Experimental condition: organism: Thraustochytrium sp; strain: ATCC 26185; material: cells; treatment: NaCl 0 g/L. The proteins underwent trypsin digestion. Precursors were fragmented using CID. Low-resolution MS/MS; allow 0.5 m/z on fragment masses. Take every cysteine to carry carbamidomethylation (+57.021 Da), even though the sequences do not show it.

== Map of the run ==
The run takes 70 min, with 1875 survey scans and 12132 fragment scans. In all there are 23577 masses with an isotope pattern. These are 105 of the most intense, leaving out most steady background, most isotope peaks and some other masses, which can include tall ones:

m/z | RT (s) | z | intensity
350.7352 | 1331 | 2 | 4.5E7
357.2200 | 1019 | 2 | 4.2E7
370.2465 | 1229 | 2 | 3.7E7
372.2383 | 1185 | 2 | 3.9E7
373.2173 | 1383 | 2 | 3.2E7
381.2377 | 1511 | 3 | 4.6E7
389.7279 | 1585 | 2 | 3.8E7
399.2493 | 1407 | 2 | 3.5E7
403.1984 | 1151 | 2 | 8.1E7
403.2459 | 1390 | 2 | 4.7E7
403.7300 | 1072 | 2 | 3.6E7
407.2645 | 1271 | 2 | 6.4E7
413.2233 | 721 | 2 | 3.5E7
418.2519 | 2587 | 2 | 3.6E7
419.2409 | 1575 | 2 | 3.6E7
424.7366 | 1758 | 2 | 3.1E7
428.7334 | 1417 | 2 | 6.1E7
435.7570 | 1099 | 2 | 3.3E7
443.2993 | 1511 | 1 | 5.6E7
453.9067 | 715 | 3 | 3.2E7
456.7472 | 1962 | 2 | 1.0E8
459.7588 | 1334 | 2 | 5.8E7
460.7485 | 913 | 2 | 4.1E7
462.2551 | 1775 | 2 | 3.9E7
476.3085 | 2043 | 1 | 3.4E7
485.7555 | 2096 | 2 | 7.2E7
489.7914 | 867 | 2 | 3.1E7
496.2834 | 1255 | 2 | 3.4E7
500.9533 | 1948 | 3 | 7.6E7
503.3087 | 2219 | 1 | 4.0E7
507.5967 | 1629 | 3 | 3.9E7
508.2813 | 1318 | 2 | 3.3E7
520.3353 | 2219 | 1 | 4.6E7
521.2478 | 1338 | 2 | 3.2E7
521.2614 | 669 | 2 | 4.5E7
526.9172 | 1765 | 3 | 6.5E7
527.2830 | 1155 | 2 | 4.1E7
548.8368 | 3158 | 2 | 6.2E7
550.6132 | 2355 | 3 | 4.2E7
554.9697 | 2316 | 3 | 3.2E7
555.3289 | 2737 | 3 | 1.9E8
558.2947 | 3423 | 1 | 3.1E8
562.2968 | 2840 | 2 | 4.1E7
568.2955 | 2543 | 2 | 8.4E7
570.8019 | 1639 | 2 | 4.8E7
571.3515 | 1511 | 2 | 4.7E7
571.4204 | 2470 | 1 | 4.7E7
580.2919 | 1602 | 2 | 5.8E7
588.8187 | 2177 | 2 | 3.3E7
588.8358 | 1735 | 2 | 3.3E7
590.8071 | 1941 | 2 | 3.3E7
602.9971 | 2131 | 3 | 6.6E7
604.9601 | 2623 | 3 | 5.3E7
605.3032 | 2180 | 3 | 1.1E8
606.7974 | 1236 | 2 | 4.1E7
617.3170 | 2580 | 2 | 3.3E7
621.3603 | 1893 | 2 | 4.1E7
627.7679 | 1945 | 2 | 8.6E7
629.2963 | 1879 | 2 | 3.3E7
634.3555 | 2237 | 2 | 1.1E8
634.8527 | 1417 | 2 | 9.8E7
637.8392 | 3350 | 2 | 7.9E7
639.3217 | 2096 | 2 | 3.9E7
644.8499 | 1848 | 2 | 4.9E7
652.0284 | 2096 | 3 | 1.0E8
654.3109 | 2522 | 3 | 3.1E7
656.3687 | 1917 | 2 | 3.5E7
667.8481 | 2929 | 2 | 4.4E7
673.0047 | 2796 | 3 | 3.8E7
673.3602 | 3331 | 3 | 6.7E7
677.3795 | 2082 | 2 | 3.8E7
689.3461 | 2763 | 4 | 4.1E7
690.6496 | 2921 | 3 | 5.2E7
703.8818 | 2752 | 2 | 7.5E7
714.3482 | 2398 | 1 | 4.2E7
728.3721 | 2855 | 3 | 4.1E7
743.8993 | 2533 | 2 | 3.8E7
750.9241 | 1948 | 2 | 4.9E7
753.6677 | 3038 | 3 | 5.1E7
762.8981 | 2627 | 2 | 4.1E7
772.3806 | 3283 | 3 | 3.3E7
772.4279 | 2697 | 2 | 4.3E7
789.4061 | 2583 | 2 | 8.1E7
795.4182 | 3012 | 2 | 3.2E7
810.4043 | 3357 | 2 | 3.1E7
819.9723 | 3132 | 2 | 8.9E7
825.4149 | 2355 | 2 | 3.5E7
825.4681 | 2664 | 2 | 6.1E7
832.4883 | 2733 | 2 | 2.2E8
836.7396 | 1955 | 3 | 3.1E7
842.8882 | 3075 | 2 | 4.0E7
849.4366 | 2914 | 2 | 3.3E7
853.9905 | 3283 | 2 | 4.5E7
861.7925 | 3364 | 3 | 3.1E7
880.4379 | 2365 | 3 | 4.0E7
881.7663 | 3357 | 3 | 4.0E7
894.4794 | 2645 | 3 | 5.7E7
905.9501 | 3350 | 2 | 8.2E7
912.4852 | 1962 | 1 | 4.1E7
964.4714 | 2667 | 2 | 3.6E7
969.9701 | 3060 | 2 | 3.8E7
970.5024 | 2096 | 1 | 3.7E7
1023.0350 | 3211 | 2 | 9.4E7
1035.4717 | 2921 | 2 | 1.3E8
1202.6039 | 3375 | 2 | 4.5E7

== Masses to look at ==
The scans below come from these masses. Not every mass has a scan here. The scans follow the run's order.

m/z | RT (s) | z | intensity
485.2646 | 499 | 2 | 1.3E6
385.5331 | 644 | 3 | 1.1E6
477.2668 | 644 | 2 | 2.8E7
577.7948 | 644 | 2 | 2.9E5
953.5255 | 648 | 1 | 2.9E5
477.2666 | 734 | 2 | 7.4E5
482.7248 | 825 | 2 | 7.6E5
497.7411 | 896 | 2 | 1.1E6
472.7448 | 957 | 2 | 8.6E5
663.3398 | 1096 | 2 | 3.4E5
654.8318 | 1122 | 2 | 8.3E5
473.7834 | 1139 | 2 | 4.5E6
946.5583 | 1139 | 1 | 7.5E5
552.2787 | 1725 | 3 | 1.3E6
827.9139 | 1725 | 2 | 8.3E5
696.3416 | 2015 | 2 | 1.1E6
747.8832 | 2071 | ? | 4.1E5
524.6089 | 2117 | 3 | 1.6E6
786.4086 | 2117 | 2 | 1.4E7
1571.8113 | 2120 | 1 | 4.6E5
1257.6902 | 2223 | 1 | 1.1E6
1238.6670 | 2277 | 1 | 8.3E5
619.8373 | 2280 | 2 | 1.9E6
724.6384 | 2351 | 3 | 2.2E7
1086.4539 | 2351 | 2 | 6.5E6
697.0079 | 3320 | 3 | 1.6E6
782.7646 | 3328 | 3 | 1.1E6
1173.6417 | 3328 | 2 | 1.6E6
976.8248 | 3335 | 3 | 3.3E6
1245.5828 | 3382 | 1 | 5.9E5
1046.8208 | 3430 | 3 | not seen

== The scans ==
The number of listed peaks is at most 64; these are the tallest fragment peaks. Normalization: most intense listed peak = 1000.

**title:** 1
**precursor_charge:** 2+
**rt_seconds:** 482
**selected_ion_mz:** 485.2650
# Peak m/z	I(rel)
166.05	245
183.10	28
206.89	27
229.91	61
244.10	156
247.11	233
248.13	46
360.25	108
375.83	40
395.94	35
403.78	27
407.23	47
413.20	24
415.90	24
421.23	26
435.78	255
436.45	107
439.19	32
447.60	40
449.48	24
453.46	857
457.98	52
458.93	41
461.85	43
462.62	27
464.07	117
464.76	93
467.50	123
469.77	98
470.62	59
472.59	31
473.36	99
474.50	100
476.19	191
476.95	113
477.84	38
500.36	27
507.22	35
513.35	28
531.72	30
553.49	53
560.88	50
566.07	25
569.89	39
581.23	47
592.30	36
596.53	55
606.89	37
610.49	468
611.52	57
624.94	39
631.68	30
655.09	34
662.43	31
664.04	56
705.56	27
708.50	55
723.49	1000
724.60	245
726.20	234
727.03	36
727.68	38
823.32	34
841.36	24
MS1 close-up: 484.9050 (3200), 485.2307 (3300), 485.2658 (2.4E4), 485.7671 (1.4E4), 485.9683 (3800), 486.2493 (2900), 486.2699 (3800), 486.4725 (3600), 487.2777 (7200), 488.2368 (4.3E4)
Best hit: VM(ox)LGATHPK
Estimated probability: 99%
Runners-up: -
Fragment assignments:
mz,ion
244.10,y2
610.49,y6
723.49,y7
435.78,y8++
247.11,b2
360.25,b3
726.20,b7
823.32,b8
592.30,y6-H2O
708.50,b7-H2O
476.19,p-H2O++
611.52,y6 iso1
724.60,y7 iso1
727.03,b7 iso1

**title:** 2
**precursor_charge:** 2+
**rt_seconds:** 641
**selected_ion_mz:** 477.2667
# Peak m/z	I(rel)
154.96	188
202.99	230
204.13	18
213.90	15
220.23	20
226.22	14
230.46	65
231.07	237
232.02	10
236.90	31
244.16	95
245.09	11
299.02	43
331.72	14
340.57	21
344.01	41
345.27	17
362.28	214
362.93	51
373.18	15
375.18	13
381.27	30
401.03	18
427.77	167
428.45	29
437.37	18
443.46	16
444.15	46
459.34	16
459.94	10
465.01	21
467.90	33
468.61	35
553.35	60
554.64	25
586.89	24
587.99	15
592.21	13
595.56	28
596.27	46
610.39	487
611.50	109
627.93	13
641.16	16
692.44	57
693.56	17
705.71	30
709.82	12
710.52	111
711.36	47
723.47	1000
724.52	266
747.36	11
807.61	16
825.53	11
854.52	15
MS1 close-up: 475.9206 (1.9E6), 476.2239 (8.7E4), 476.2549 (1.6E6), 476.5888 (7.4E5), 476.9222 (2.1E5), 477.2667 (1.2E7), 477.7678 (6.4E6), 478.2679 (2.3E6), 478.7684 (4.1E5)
Against scan 1, the neutral mass is about 16.00 Da lighter. The peaks in common include scan 1's y2, y6 and y7. Moved by the same mass, divided by the ion's charge: that scan's b2 to 231.07, b7 to 710.52, y8++ to 427.77.
Best hit: VMLGATHPK
Estimated probability: 99%
Runners-up: -
Fragment assignments:
mz,ion
244.16,y2
381.27,y3
553.35,y5
610.39,y6
723.47,y7
362.28,y7++
427.77,y8++
231.07,b2
710.52,b7
692.44,b7-H2O
611.50,y6 iso1
693.56,b7-H2O iso1
711.36,b7 iso1
724.52,y7 iso1

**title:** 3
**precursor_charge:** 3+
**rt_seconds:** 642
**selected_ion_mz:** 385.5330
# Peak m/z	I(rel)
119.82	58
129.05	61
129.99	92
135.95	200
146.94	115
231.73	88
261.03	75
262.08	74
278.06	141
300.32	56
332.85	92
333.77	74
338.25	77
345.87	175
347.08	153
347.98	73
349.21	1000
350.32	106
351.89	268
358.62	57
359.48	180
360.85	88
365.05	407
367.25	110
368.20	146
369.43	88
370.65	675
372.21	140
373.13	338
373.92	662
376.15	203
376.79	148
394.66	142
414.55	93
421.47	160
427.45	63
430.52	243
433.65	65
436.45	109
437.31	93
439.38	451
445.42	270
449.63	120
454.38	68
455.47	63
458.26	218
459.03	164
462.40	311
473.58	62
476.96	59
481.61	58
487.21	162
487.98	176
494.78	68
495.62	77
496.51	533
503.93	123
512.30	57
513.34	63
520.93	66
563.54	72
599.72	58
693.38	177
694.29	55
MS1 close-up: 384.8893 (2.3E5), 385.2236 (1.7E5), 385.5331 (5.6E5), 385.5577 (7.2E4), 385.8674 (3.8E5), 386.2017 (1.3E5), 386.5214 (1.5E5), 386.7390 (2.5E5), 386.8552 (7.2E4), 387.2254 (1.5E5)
Best hit: YNDKATLSSR
Estimated probability: 99%
Runners-up: -
Fragment assignments:
mz,ion
349.21,y3
462.40,y4
231.73,y4++
563.54,y5
439.38,y8++
496.51,y9++
278.06,b2
693.38,b6
376.15,b3-NH3
365.05,a3
350.32,y3 iso1
694.29,b6 iso1

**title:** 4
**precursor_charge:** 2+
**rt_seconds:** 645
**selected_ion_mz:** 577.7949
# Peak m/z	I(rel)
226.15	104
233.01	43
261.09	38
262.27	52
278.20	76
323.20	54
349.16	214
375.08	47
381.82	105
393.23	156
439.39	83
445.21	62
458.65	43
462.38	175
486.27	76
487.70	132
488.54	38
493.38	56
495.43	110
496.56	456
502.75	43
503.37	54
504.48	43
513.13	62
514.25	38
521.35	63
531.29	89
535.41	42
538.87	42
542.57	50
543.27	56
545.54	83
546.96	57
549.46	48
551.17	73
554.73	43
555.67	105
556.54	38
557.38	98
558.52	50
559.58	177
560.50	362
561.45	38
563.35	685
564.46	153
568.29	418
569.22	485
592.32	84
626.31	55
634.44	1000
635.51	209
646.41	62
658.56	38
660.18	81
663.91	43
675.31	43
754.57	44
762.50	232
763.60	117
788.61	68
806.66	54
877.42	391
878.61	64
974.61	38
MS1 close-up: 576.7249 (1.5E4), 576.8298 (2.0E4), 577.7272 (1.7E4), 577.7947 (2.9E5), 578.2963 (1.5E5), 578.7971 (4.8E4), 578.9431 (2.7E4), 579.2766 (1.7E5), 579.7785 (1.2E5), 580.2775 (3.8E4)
Same neutral mass as scan 3, at another charge and at about the same time. The peaks in common include scan 3's b2, y3, y4, y5, y8++ and y9++.
Best hit: YNDKATLSSR
Estimated probability: 99%
Runners-up: -
Fragment assignments:
mz,ion
262.27,y2
349.16,y3
462.38,y4
563.35,y5
634.44,y6
762.50,y7
381.82,y7++
877.42,y8
439.39,y8++
496.56,y9++
278.20,b2
393.23,b3
521.35,b4
592.32,b5
445.21,y4-NH3
974.61,y9-NH3
261.09,b2-NH3
375.08,b3-H2O
503.37,b4-H2O
675.31,b6-H2O
493.38,a4
569.22,p-H2O++
564.46,y5 iso1
635.51,y6 iso1
763.60,y7 iso1
878.61,y8 iso1

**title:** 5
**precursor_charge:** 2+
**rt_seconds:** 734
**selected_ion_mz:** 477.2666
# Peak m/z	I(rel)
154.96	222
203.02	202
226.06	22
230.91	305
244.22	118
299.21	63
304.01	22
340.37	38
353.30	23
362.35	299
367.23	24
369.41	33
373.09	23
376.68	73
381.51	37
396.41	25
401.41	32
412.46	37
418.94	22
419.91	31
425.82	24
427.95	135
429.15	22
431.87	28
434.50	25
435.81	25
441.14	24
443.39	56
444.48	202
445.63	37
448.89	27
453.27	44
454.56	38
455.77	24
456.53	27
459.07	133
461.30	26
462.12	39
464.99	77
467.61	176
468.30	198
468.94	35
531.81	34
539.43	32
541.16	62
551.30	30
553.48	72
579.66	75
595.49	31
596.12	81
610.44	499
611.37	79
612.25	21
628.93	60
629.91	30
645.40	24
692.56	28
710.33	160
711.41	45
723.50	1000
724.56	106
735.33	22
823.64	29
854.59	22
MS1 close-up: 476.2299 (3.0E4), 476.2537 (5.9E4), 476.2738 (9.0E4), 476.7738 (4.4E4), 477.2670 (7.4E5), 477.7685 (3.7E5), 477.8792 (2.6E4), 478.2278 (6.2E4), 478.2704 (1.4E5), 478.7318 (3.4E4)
Same precursor as scan 2, but 2 min later. Recurring here: scan 2's b2, b7, y2, y5, y6, y7, y7++ and y8++.
Best hit: VMLGATHPK
Estimated probability: 99%
Runners-up: -
Fragment assignments:
mz,ion
244.22,y2
553.48,y5
610.44,y6
723.50,y7
362.35,y7++
854.59,y8
427.95,y8++
230.91,b2
401.41,b4
710.33,b7
203.02,a2
468.30,p-H2O++
611.37,y6 iso1
711.41,b7 iso1
724.56,y7 iso1

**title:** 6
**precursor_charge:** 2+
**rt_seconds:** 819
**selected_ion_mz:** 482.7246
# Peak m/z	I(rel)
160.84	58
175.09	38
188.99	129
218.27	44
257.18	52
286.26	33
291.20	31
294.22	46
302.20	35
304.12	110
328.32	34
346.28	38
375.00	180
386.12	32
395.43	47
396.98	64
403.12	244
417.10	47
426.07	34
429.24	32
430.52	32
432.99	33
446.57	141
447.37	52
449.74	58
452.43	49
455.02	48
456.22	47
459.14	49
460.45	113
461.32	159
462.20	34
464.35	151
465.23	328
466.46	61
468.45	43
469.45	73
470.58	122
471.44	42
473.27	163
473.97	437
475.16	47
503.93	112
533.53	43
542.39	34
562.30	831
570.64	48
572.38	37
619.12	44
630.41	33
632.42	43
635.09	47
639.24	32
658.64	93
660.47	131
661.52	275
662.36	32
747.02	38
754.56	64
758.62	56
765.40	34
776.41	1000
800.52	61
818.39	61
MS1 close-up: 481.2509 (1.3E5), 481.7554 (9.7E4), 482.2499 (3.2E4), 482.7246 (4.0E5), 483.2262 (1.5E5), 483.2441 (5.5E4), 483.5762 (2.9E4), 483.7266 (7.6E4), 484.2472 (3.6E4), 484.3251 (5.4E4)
Best hit: GMDVTDQAK
Estimated probability: 99%
Runners-up: -
Fragment assignments:
mz,ion
218.27,y2
346.28,y3
461.32,y4
562.30,y5
661.52,y6
776.41,y7
188.99,b2
304.12,b3
403.12,b4
619.12,b6
818.39,b8
473.97,p-H2O++
462.20,y4 iso1
662.36,y6 iso1

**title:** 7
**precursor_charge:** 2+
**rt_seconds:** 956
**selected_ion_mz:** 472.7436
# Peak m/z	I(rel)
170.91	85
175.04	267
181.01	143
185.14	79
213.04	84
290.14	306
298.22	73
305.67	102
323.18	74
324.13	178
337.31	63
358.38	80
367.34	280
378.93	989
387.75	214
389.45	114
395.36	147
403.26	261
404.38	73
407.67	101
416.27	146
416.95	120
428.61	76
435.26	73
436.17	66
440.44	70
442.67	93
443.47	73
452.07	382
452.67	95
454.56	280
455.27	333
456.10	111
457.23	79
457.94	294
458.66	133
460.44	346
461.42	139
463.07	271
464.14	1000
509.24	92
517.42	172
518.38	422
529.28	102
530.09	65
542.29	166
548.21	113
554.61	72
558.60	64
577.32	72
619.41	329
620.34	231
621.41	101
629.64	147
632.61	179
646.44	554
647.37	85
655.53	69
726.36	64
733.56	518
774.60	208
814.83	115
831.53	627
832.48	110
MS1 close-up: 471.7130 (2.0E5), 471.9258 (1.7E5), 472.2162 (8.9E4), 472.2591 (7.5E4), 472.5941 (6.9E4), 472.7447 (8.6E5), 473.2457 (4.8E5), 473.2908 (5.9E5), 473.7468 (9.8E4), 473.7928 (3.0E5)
Best hit: IGQQDLDR
Estimated probability: 98%
Runners-up: -
Fragment assignments:
mz,ion
175.04,y1
290.14,y2
403.26,y3
518.38,y4
646.44,y5
774.60,y6
387.75,y6++
831.53,y7
416.27,y7++
542.29,b5
655.53,b6
464.14,p-H2O++
404.38,y3 iso1
647.37,y5 iso1
832.48,y7 iso1

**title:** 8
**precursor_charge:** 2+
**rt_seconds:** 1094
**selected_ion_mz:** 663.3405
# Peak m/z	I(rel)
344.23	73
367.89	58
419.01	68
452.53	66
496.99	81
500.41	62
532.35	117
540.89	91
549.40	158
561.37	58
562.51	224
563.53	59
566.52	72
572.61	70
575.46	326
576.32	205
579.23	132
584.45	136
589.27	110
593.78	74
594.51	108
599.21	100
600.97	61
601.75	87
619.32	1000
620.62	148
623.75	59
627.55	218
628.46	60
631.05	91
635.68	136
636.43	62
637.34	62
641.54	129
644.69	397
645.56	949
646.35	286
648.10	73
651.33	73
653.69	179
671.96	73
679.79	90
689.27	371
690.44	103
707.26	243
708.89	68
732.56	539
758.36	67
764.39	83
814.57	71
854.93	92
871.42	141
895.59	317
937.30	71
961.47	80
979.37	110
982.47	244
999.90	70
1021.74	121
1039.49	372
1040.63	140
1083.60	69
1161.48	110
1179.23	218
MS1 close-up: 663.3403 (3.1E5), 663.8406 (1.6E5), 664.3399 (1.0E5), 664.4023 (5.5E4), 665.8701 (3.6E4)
Best hit: ASQGSYIGSQTVK
Estimated probability: 99%
Runners-up: -
Fragment assignments:
mz,ion
562.51,y5
619.32,y6
732.56,y7
895.59,y8
982.47,y9
1039.49,y10
584.45,y11++
344.23,b4
707.26,b7
764.39,b8
979.37,b10
575.46,y11-H2O++
689.27,b7-H2O
961.47,b10-H2O
1161.48,b12-H2O
563.53,y5 iso1
690.44,b7-H2O iso1
1040.63,y10 iso1

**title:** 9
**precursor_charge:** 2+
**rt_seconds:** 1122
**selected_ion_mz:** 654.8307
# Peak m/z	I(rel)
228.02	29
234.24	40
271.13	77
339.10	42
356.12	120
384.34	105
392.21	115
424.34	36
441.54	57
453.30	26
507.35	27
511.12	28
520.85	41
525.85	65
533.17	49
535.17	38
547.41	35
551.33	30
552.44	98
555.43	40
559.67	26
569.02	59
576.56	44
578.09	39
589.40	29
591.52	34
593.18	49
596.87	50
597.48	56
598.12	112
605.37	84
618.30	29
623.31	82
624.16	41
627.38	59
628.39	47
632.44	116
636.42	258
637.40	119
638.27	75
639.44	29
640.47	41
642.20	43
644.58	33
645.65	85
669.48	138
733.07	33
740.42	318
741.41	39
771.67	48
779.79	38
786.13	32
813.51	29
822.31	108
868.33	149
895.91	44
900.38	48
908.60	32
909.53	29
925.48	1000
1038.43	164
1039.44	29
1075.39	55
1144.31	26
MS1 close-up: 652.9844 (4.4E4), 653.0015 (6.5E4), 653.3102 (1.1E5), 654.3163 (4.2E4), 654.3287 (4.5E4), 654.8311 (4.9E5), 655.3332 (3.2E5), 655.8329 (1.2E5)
Best hit: VGNLGQANYSASK
Estimated probability: 99%
Runners-up: -
Fragment assignments:
mz,ion
234.24,y2
392.21,y4
555.43,y5
669.48,y6
740.42,y7
868.33,y8
925.48,y9
1038.43,y10
605.37,y12++
271.13,b3
384.34,b4
640.47,b7
1075.39,b11
424.34,b5-NH3
551.33,b6-H2O
552.44,b6-NH3
623.31,b7-NH3
900.38,b9-NH3
356.12,a4
645.65,p-H2O++
624.16,b7-NH3 iso1
741.41,y7 iso1
1039.44,y10 iso1

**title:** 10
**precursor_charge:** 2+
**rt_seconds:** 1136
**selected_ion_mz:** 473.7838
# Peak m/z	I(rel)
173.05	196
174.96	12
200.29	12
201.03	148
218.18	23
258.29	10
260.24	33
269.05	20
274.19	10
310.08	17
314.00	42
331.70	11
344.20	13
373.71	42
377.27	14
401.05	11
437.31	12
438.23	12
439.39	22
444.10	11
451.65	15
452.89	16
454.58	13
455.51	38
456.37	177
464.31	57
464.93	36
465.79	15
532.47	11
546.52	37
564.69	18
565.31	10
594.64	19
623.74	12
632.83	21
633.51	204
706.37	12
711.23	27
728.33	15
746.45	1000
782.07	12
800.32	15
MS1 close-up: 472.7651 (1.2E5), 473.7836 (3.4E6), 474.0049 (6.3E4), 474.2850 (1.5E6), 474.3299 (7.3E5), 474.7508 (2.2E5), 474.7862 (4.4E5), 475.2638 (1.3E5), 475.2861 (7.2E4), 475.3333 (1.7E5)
Best hit: TVISQSLAK
Estimated probability: 99%
Runners-up: -
Fragment assignments:
mz,ion
218.18,y2
546.52,y5
633.51,y6
746.45,y7
373.71,y7++
201.03,b2
711.23,b7-H2O
173.05,a2
464.93,p-H2O++

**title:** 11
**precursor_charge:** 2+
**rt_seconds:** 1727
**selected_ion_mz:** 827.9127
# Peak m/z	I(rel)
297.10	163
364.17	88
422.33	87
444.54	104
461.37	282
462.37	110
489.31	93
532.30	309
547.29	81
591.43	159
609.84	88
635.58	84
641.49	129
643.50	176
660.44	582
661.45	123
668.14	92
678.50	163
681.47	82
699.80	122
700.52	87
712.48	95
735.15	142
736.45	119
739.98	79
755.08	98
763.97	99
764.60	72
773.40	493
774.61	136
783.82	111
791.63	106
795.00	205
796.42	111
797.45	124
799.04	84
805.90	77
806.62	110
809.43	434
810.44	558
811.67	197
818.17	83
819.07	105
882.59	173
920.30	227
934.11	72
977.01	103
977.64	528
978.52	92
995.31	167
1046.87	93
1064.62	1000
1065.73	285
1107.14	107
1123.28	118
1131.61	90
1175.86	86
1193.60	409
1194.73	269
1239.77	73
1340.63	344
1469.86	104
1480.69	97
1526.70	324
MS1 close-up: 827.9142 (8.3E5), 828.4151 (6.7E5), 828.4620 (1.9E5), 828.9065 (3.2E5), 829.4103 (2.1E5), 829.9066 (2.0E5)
Best hit: KGEFESGFIQAGQTR
Estimated probability: 99%
Runners-up: -
Fragment assignments:
mz,ion
461.37,y4
532.30,y5
660.44,y6
773.40,y7
920.30,y8
977.64,y9
1064.62,y10
1193.60,y11
1340.63,y12
1469.86,y13
1526.70,y14
763.97,y14++
591.43,b5
678.50,b6
882.59,b8
1480.69,b14
297.10,b3-H2O
489.31,y9++ or b9-H2O++
819.07,p-H2O++
1065.73,y10 iso1

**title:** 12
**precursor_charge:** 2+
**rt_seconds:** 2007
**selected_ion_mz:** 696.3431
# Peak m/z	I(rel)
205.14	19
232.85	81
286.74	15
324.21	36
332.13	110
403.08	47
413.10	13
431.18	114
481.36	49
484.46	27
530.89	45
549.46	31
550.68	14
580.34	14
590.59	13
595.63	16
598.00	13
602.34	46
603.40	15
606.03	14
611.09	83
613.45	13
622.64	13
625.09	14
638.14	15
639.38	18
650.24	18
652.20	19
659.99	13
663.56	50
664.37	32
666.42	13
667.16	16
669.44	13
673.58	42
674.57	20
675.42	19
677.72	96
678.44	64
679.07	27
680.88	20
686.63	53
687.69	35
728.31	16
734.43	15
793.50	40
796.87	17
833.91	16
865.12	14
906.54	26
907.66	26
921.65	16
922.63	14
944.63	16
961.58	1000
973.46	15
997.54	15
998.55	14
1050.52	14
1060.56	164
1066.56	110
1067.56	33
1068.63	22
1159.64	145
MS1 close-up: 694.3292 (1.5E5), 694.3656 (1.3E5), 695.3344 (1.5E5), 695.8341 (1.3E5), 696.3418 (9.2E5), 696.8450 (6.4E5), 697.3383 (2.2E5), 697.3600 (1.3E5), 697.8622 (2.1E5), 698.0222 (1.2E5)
Best hit: unidentified

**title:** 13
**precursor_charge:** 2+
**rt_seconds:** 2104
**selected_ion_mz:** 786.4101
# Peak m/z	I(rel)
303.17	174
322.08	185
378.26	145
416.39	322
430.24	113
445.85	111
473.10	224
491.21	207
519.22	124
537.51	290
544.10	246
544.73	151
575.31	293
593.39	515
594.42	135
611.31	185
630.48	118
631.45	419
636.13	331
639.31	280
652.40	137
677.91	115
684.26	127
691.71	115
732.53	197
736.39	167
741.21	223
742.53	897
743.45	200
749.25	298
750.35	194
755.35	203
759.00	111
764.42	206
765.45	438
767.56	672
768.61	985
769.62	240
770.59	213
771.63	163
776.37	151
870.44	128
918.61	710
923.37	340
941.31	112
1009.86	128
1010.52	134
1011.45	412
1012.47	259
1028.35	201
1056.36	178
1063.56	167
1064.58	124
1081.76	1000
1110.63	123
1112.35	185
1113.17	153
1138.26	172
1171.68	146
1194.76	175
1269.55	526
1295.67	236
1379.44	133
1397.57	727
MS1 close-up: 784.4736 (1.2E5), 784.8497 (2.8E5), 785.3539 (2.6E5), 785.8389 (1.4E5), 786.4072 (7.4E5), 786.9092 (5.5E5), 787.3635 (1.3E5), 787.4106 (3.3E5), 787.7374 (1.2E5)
Best hit: IYTIYEGTSQIQR
Estimated probability: 99%
Runners-up: -
Fragment assignments:
mz,ion
303.17,y2
416.39,y3
631.45,y5
732.53,y6
918.61,y8
1081.76,y9
1194.76,y10
1295.67,y11
378.26,b3
491.21,b4
1028.35,b9
1269.55,b11
1397.57,b12
1063.56,y9-H2O
765.45,b6-H2O
1010.52,b9-H2O
1064.58,y9-H2O iso1

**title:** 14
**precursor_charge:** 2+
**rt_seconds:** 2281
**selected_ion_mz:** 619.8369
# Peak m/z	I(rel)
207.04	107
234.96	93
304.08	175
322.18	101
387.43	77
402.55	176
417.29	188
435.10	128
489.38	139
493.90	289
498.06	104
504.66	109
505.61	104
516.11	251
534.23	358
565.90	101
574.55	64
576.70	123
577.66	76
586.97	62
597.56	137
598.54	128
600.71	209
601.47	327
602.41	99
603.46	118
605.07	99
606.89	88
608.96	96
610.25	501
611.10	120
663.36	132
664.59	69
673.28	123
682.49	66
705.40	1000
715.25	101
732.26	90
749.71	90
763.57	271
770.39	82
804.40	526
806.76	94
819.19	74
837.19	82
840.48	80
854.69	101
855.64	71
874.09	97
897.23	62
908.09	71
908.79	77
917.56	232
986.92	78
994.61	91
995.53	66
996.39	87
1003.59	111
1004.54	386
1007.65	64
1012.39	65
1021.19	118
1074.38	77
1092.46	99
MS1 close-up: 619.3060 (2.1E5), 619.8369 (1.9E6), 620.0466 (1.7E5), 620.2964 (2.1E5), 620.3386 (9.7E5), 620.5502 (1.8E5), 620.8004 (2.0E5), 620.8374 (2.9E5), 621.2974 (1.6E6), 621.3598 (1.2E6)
Best hit: SFSLVSESALAK
Estimated probability: 99%
Runners-up: -
Fragment assignments:
mz,ion
489.38,y5
705.40,y7
804.40,y8
917.56,y9
1004.54,y10
234.96,b2
322.18,b3
435.10,b4
534.23,b5
1092.46,b11
304.08,b3-H2O
417.29,b4-H2O
732.26,b7-H2O
1074.38,b11-H2O
207.04,a2

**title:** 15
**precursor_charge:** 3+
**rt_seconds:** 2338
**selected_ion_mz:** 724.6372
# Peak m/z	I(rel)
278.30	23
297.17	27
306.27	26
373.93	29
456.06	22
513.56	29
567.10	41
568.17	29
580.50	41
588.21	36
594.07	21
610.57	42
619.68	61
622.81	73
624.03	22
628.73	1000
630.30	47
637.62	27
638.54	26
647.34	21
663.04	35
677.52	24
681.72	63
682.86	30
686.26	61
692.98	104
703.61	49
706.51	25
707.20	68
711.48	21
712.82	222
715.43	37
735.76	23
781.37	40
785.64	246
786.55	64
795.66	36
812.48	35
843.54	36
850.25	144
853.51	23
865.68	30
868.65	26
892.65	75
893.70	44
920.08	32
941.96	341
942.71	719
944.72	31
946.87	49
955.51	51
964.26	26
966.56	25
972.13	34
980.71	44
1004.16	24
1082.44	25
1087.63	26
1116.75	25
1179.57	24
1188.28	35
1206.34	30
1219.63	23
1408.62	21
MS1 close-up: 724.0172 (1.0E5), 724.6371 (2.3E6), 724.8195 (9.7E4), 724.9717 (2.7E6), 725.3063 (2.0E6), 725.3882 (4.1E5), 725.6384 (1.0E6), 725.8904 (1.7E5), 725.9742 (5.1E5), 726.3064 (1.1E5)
Best hit: ECPSETCAGGVFMATHFDR
Estimated probability: 90%
Runners-up: -
Fragment assignments:
mz,ion
785.64,y14++
850.25,y15++
628.73,y17+++
686.26,b6-H2O
941.96,y17++ or b17++

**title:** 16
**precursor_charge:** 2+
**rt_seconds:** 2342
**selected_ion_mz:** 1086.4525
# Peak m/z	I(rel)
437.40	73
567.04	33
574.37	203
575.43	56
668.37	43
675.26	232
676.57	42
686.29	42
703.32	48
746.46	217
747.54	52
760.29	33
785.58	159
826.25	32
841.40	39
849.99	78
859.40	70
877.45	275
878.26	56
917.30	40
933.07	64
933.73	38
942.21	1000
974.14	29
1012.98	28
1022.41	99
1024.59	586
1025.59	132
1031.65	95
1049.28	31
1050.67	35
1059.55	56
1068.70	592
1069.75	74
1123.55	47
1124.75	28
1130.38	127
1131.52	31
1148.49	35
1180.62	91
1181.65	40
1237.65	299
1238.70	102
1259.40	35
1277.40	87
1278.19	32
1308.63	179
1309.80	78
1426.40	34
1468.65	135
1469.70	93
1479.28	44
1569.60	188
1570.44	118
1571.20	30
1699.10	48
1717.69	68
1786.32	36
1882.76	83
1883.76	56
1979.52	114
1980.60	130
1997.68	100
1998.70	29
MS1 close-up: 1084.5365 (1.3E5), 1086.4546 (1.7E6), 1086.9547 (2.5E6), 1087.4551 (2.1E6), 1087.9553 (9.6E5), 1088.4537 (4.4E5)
Best hit: ECPSETCAGGVFMATHFDR
Estimated probability: 99%
Runners-up: -
Fragment assignments:
mz,ion
437.40,y3
574.37,y4
675.26,y5
746.46,y6
877.45,y7
1024.59,y8
1123.55,y9
1180.62,y10
1237.65,y11
1308.63,y12
1468.65,y13
1569.60,y14
785.58,y14++
849.99,y15++
1022.41,y18++
1049.28,b10
1148.49,b11
1426.40,b13
1997.68,b18
859.40,y7-H2O
1012.98,y18-H2O++
686.29,b6-H2O
917.30,b8-H2O
1130.38,b11-H2O
1277.40,b12-H2O
1717.69,b16-H2O
942.21,y17++ or b17++
1882.76,y17 or b17
575.43,y4 iso1
747.54,y6 iso1
878.26,y7 iso1
1025.59,y8 iso1
1124.75,y9 iso1
1131.52,b11-H2O iso1
1181.65,y10 iso1
1238.70,y11 iso1
1309.80,y12 iso1
1469.70,y13 iso1
1570.44,y14 iso1
1998.70,b18 iso1

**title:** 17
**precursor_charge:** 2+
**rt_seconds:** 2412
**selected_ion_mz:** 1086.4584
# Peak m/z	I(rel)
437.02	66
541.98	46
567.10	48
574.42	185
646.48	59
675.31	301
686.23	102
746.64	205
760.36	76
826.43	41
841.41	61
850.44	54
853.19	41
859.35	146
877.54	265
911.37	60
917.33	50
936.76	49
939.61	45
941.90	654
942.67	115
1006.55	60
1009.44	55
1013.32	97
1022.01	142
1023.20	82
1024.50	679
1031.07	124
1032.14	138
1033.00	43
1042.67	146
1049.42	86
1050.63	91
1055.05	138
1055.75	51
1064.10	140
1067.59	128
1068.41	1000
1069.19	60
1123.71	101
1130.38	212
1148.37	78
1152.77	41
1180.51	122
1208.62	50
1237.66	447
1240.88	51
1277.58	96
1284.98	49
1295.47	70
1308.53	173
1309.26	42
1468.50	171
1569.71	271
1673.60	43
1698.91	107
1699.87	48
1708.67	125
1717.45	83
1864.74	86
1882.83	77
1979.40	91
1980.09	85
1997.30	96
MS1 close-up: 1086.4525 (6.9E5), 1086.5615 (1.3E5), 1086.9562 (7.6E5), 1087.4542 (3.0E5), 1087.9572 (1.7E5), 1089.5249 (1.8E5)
The same precursor as scan 16. The peaks in common include that scan's y8, y9, y10, y11, y12, y13, y14 and y18++.
Best hit: ECPSETCAGGVFMATHFDR
Estimated probability: 99%
Runners-up: -
Fragment assignments:
mz,ion
437.02,y3
574.42,y4
675.31,y5
746.64,y6
877.54,y7
1024.50,y8
1123.71,y9
1180.51,y10
1237.66,y11
1308.53,y12
1468.50,y13
1569.71,y14
1698.91,y15
1022.01,y18++
1049.42,b10
1148.37,b11
1295.47,b12
1006.55,y8-H2O
686.23,b6-H2O
917.33,b8-H2O
1130.38,b11-H2O
1277.58,b12-H2O
1864.74,b17-H2O
859.35,y7-H2O or b16-H2O++
941.90,y17++ or b17++
1699.87,y15 iso1

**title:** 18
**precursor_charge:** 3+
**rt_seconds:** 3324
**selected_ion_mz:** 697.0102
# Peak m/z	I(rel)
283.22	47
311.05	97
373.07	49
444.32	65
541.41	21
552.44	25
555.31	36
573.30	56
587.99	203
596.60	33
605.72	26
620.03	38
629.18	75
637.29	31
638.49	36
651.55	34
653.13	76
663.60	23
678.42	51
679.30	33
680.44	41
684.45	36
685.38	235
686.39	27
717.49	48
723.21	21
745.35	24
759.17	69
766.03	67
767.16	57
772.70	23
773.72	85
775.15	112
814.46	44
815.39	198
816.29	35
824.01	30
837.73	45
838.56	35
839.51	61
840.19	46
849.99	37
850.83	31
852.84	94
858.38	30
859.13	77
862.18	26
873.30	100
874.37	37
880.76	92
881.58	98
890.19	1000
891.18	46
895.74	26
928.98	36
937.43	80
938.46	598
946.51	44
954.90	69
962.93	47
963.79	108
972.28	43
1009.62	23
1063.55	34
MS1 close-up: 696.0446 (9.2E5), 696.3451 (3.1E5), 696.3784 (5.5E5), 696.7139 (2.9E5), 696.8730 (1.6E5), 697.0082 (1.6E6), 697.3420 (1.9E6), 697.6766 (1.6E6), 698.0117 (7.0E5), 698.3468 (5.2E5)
Best hit: YFSEEELKTFLEEAPEK
Estimated probability: 99%
Runners-up: -
Fragment assignments:
mz,ion
373.07,y3
444.32,y4
573.30,y5
815.39,y7
1063.55,y9
717.49,y12++
890.19,y15++
963.79,y16++
311.05,b2
283.22,a2
685.38,b11-H2O++ or y6-NH3
816.29,y7 iso1

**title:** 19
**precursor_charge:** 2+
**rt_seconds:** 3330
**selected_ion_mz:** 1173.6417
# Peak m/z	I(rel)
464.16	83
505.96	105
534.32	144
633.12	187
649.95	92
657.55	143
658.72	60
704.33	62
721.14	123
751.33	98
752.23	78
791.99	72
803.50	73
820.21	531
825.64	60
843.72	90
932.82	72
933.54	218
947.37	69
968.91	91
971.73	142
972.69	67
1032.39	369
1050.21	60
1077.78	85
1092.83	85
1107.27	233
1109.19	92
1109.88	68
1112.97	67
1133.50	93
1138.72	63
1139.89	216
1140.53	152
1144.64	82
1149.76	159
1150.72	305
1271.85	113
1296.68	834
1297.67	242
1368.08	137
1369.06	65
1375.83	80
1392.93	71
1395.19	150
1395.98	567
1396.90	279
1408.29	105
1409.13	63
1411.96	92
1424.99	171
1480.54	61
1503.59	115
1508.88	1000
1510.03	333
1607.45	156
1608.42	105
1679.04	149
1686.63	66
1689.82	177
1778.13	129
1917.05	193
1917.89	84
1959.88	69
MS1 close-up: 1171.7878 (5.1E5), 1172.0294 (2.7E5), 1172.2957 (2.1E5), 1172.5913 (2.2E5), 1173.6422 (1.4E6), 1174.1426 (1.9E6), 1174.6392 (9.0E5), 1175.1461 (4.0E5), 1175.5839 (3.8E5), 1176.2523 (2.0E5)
Best hit: SIGPDVVAVIVEPVQGEGGISPAR
Estimated probability: 90%
Runners-up: -
Fragment assignments:
mz,ion
657.55,y7
843.72,y9
971.73,y10
1296.68,y13
1395.98,y14
1508.88,y15
1679.04,y17
1778.13,y18
1375.83,b14
1689.82,b17
1917.05,b20
825.64,y9-H2O
1149.76,y12-H2O
1150.72,y12-NH3
933.54,b10-H2O
658.72,y7 iso1
972.69,y10 iso1
1297.67,y13 iso1
1396.90,y14 iso1
1510.03,y15 iso1
1917.89,b20 iso1

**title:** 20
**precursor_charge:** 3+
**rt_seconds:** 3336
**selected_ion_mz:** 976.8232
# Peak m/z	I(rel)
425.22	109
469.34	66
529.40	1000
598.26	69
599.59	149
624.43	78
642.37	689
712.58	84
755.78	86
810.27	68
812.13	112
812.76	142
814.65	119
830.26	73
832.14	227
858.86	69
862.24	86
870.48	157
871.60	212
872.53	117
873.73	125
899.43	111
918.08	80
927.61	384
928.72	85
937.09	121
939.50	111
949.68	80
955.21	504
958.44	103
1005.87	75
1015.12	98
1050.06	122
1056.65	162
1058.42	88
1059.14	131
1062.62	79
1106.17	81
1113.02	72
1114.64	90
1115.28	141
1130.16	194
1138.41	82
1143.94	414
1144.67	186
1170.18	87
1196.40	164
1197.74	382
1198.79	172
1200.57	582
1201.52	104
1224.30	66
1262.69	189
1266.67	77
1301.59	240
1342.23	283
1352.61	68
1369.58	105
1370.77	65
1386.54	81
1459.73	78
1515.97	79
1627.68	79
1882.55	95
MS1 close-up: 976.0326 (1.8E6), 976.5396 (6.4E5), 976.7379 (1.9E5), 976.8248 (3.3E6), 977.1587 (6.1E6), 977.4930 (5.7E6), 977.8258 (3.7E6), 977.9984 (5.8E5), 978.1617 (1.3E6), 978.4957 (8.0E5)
Best hit: LYKPAVAPEEPAFDVNEMDGILPADAR
Estimated probability: 98%
Runners-up: -
Fragment assignments:
mz,ion
529.40,y5
642.37,y6
812.76,y8
927.61,y9
1058.42,y10
1301.59,y12
1515.97,y14
832.14,y15++
1262.69,y24++
939.50,y26+++
598.26,b11++
1266.67,b12
814.65,b15++
871.60,b16++
1059.14,b19++
1143.94,b21++
1200.57,b22++
1342.23,b25++
624.43,y6-H2O
1050.06,b19-H2O++
928.72,y9 iso1

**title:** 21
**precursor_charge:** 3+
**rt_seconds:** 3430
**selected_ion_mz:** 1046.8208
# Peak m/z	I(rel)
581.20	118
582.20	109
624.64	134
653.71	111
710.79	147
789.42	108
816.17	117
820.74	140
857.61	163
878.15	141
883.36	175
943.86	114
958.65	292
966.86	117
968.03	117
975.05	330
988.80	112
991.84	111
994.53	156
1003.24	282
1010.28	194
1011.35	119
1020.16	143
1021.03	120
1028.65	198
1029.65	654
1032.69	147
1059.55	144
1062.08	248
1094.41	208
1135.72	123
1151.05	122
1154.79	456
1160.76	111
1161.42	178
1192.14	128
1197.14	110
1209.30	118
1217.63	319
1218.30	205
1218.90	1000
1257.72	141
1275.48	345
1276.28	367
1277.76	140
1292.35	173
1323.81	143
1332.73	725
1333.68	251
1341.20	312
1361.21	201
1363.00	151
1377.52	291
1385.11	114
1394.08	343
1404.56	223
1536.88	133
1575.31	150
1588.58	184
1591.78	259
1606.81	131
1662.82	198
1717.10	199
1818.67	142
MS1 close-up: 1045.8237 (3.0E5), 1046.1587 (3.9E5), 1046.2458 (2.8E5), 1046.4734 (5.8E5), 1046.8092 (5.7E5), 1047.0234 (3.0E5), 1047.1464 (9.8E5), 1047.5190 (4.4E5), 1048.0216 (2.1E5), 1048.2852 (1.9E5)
Best hit: VGLFEQYTGVGDDEEDEVTGEIMSVSFGK via the M+1 peak
Estimated probability: 60%
Runners-up: anything else (40%)
Fragment assignments:
mz,ion
1151.05,y22++
1361.21,y25++
1094.41,b10
820.74,b15++
878.15,b16++
991.84,b18++
1135.72,b21++
1192.14,b22++
1257.72,b23++
1394.08,b26++
1062.08,b20-H2O++
1385.11,b26-H2O++

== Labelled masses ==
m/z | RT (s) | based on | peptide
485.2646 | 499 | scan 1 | VM(ox)LGATHPK
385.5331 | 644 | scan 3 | YNDKATLSSR
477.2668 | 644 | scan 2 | VMLGATHPK
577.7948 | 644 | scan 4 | YNDKATLSSR
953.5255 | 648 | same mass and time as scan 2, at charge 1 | VMLGATHPK
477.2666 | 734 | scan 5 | VMLGATHPK
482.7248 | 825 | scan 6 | GMDVTDQAK
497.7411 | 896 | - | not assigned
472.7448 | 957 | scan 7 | IGQQDLDR
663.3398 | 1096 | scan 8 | ASQGSYIGSQTVK
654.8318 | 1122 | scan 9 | VGNLGQANYSASK
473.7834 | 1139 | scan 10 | TVISQSLAK
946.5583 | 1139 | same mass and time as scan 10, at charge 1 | TVISQSLAK
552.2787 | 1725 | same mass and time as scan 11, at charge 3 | KGEFESGFIQAGQTR
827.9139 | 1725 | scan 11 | KGEFESGFIQAGQTR
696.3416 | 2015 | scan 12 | not assigned
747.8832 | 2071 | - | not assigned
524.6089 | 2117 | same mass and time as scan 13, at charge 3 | IYTIYEGTSQIQR
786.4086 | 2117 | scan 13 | IYTIYEGTSQIQR
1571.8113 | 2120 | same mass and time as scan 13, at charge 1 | IYTIYEGTSQIQR
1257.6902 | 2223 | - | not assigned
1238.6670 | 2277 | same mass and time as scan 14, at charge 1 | SFSLVSESALAK
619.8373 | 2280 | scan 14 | SFSLVSESALAK
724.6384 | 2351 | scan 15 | ECPSETCAGGVFMATHFDR
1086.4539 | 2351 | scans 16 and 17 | ECPSETCAGGVFMATHFDR
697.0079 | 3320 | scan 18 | YFSEEELKTFLEEAPEK
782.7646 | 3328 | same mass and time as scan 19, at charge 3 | SIGPDVVAVIVEPVQGEGGISPAR
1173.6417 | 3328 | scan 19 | SIGPDVVAVIVEPVQGEGGISPAR
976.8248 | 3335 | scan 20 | LYKPAVAPEEPAFDVNEMDGILPADAR
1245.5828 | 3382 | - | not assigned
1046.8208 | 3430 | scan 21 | VGLFEQYTGVGDDEEDEVTGEIMSVSFGK via the M+1 peak (uncertain)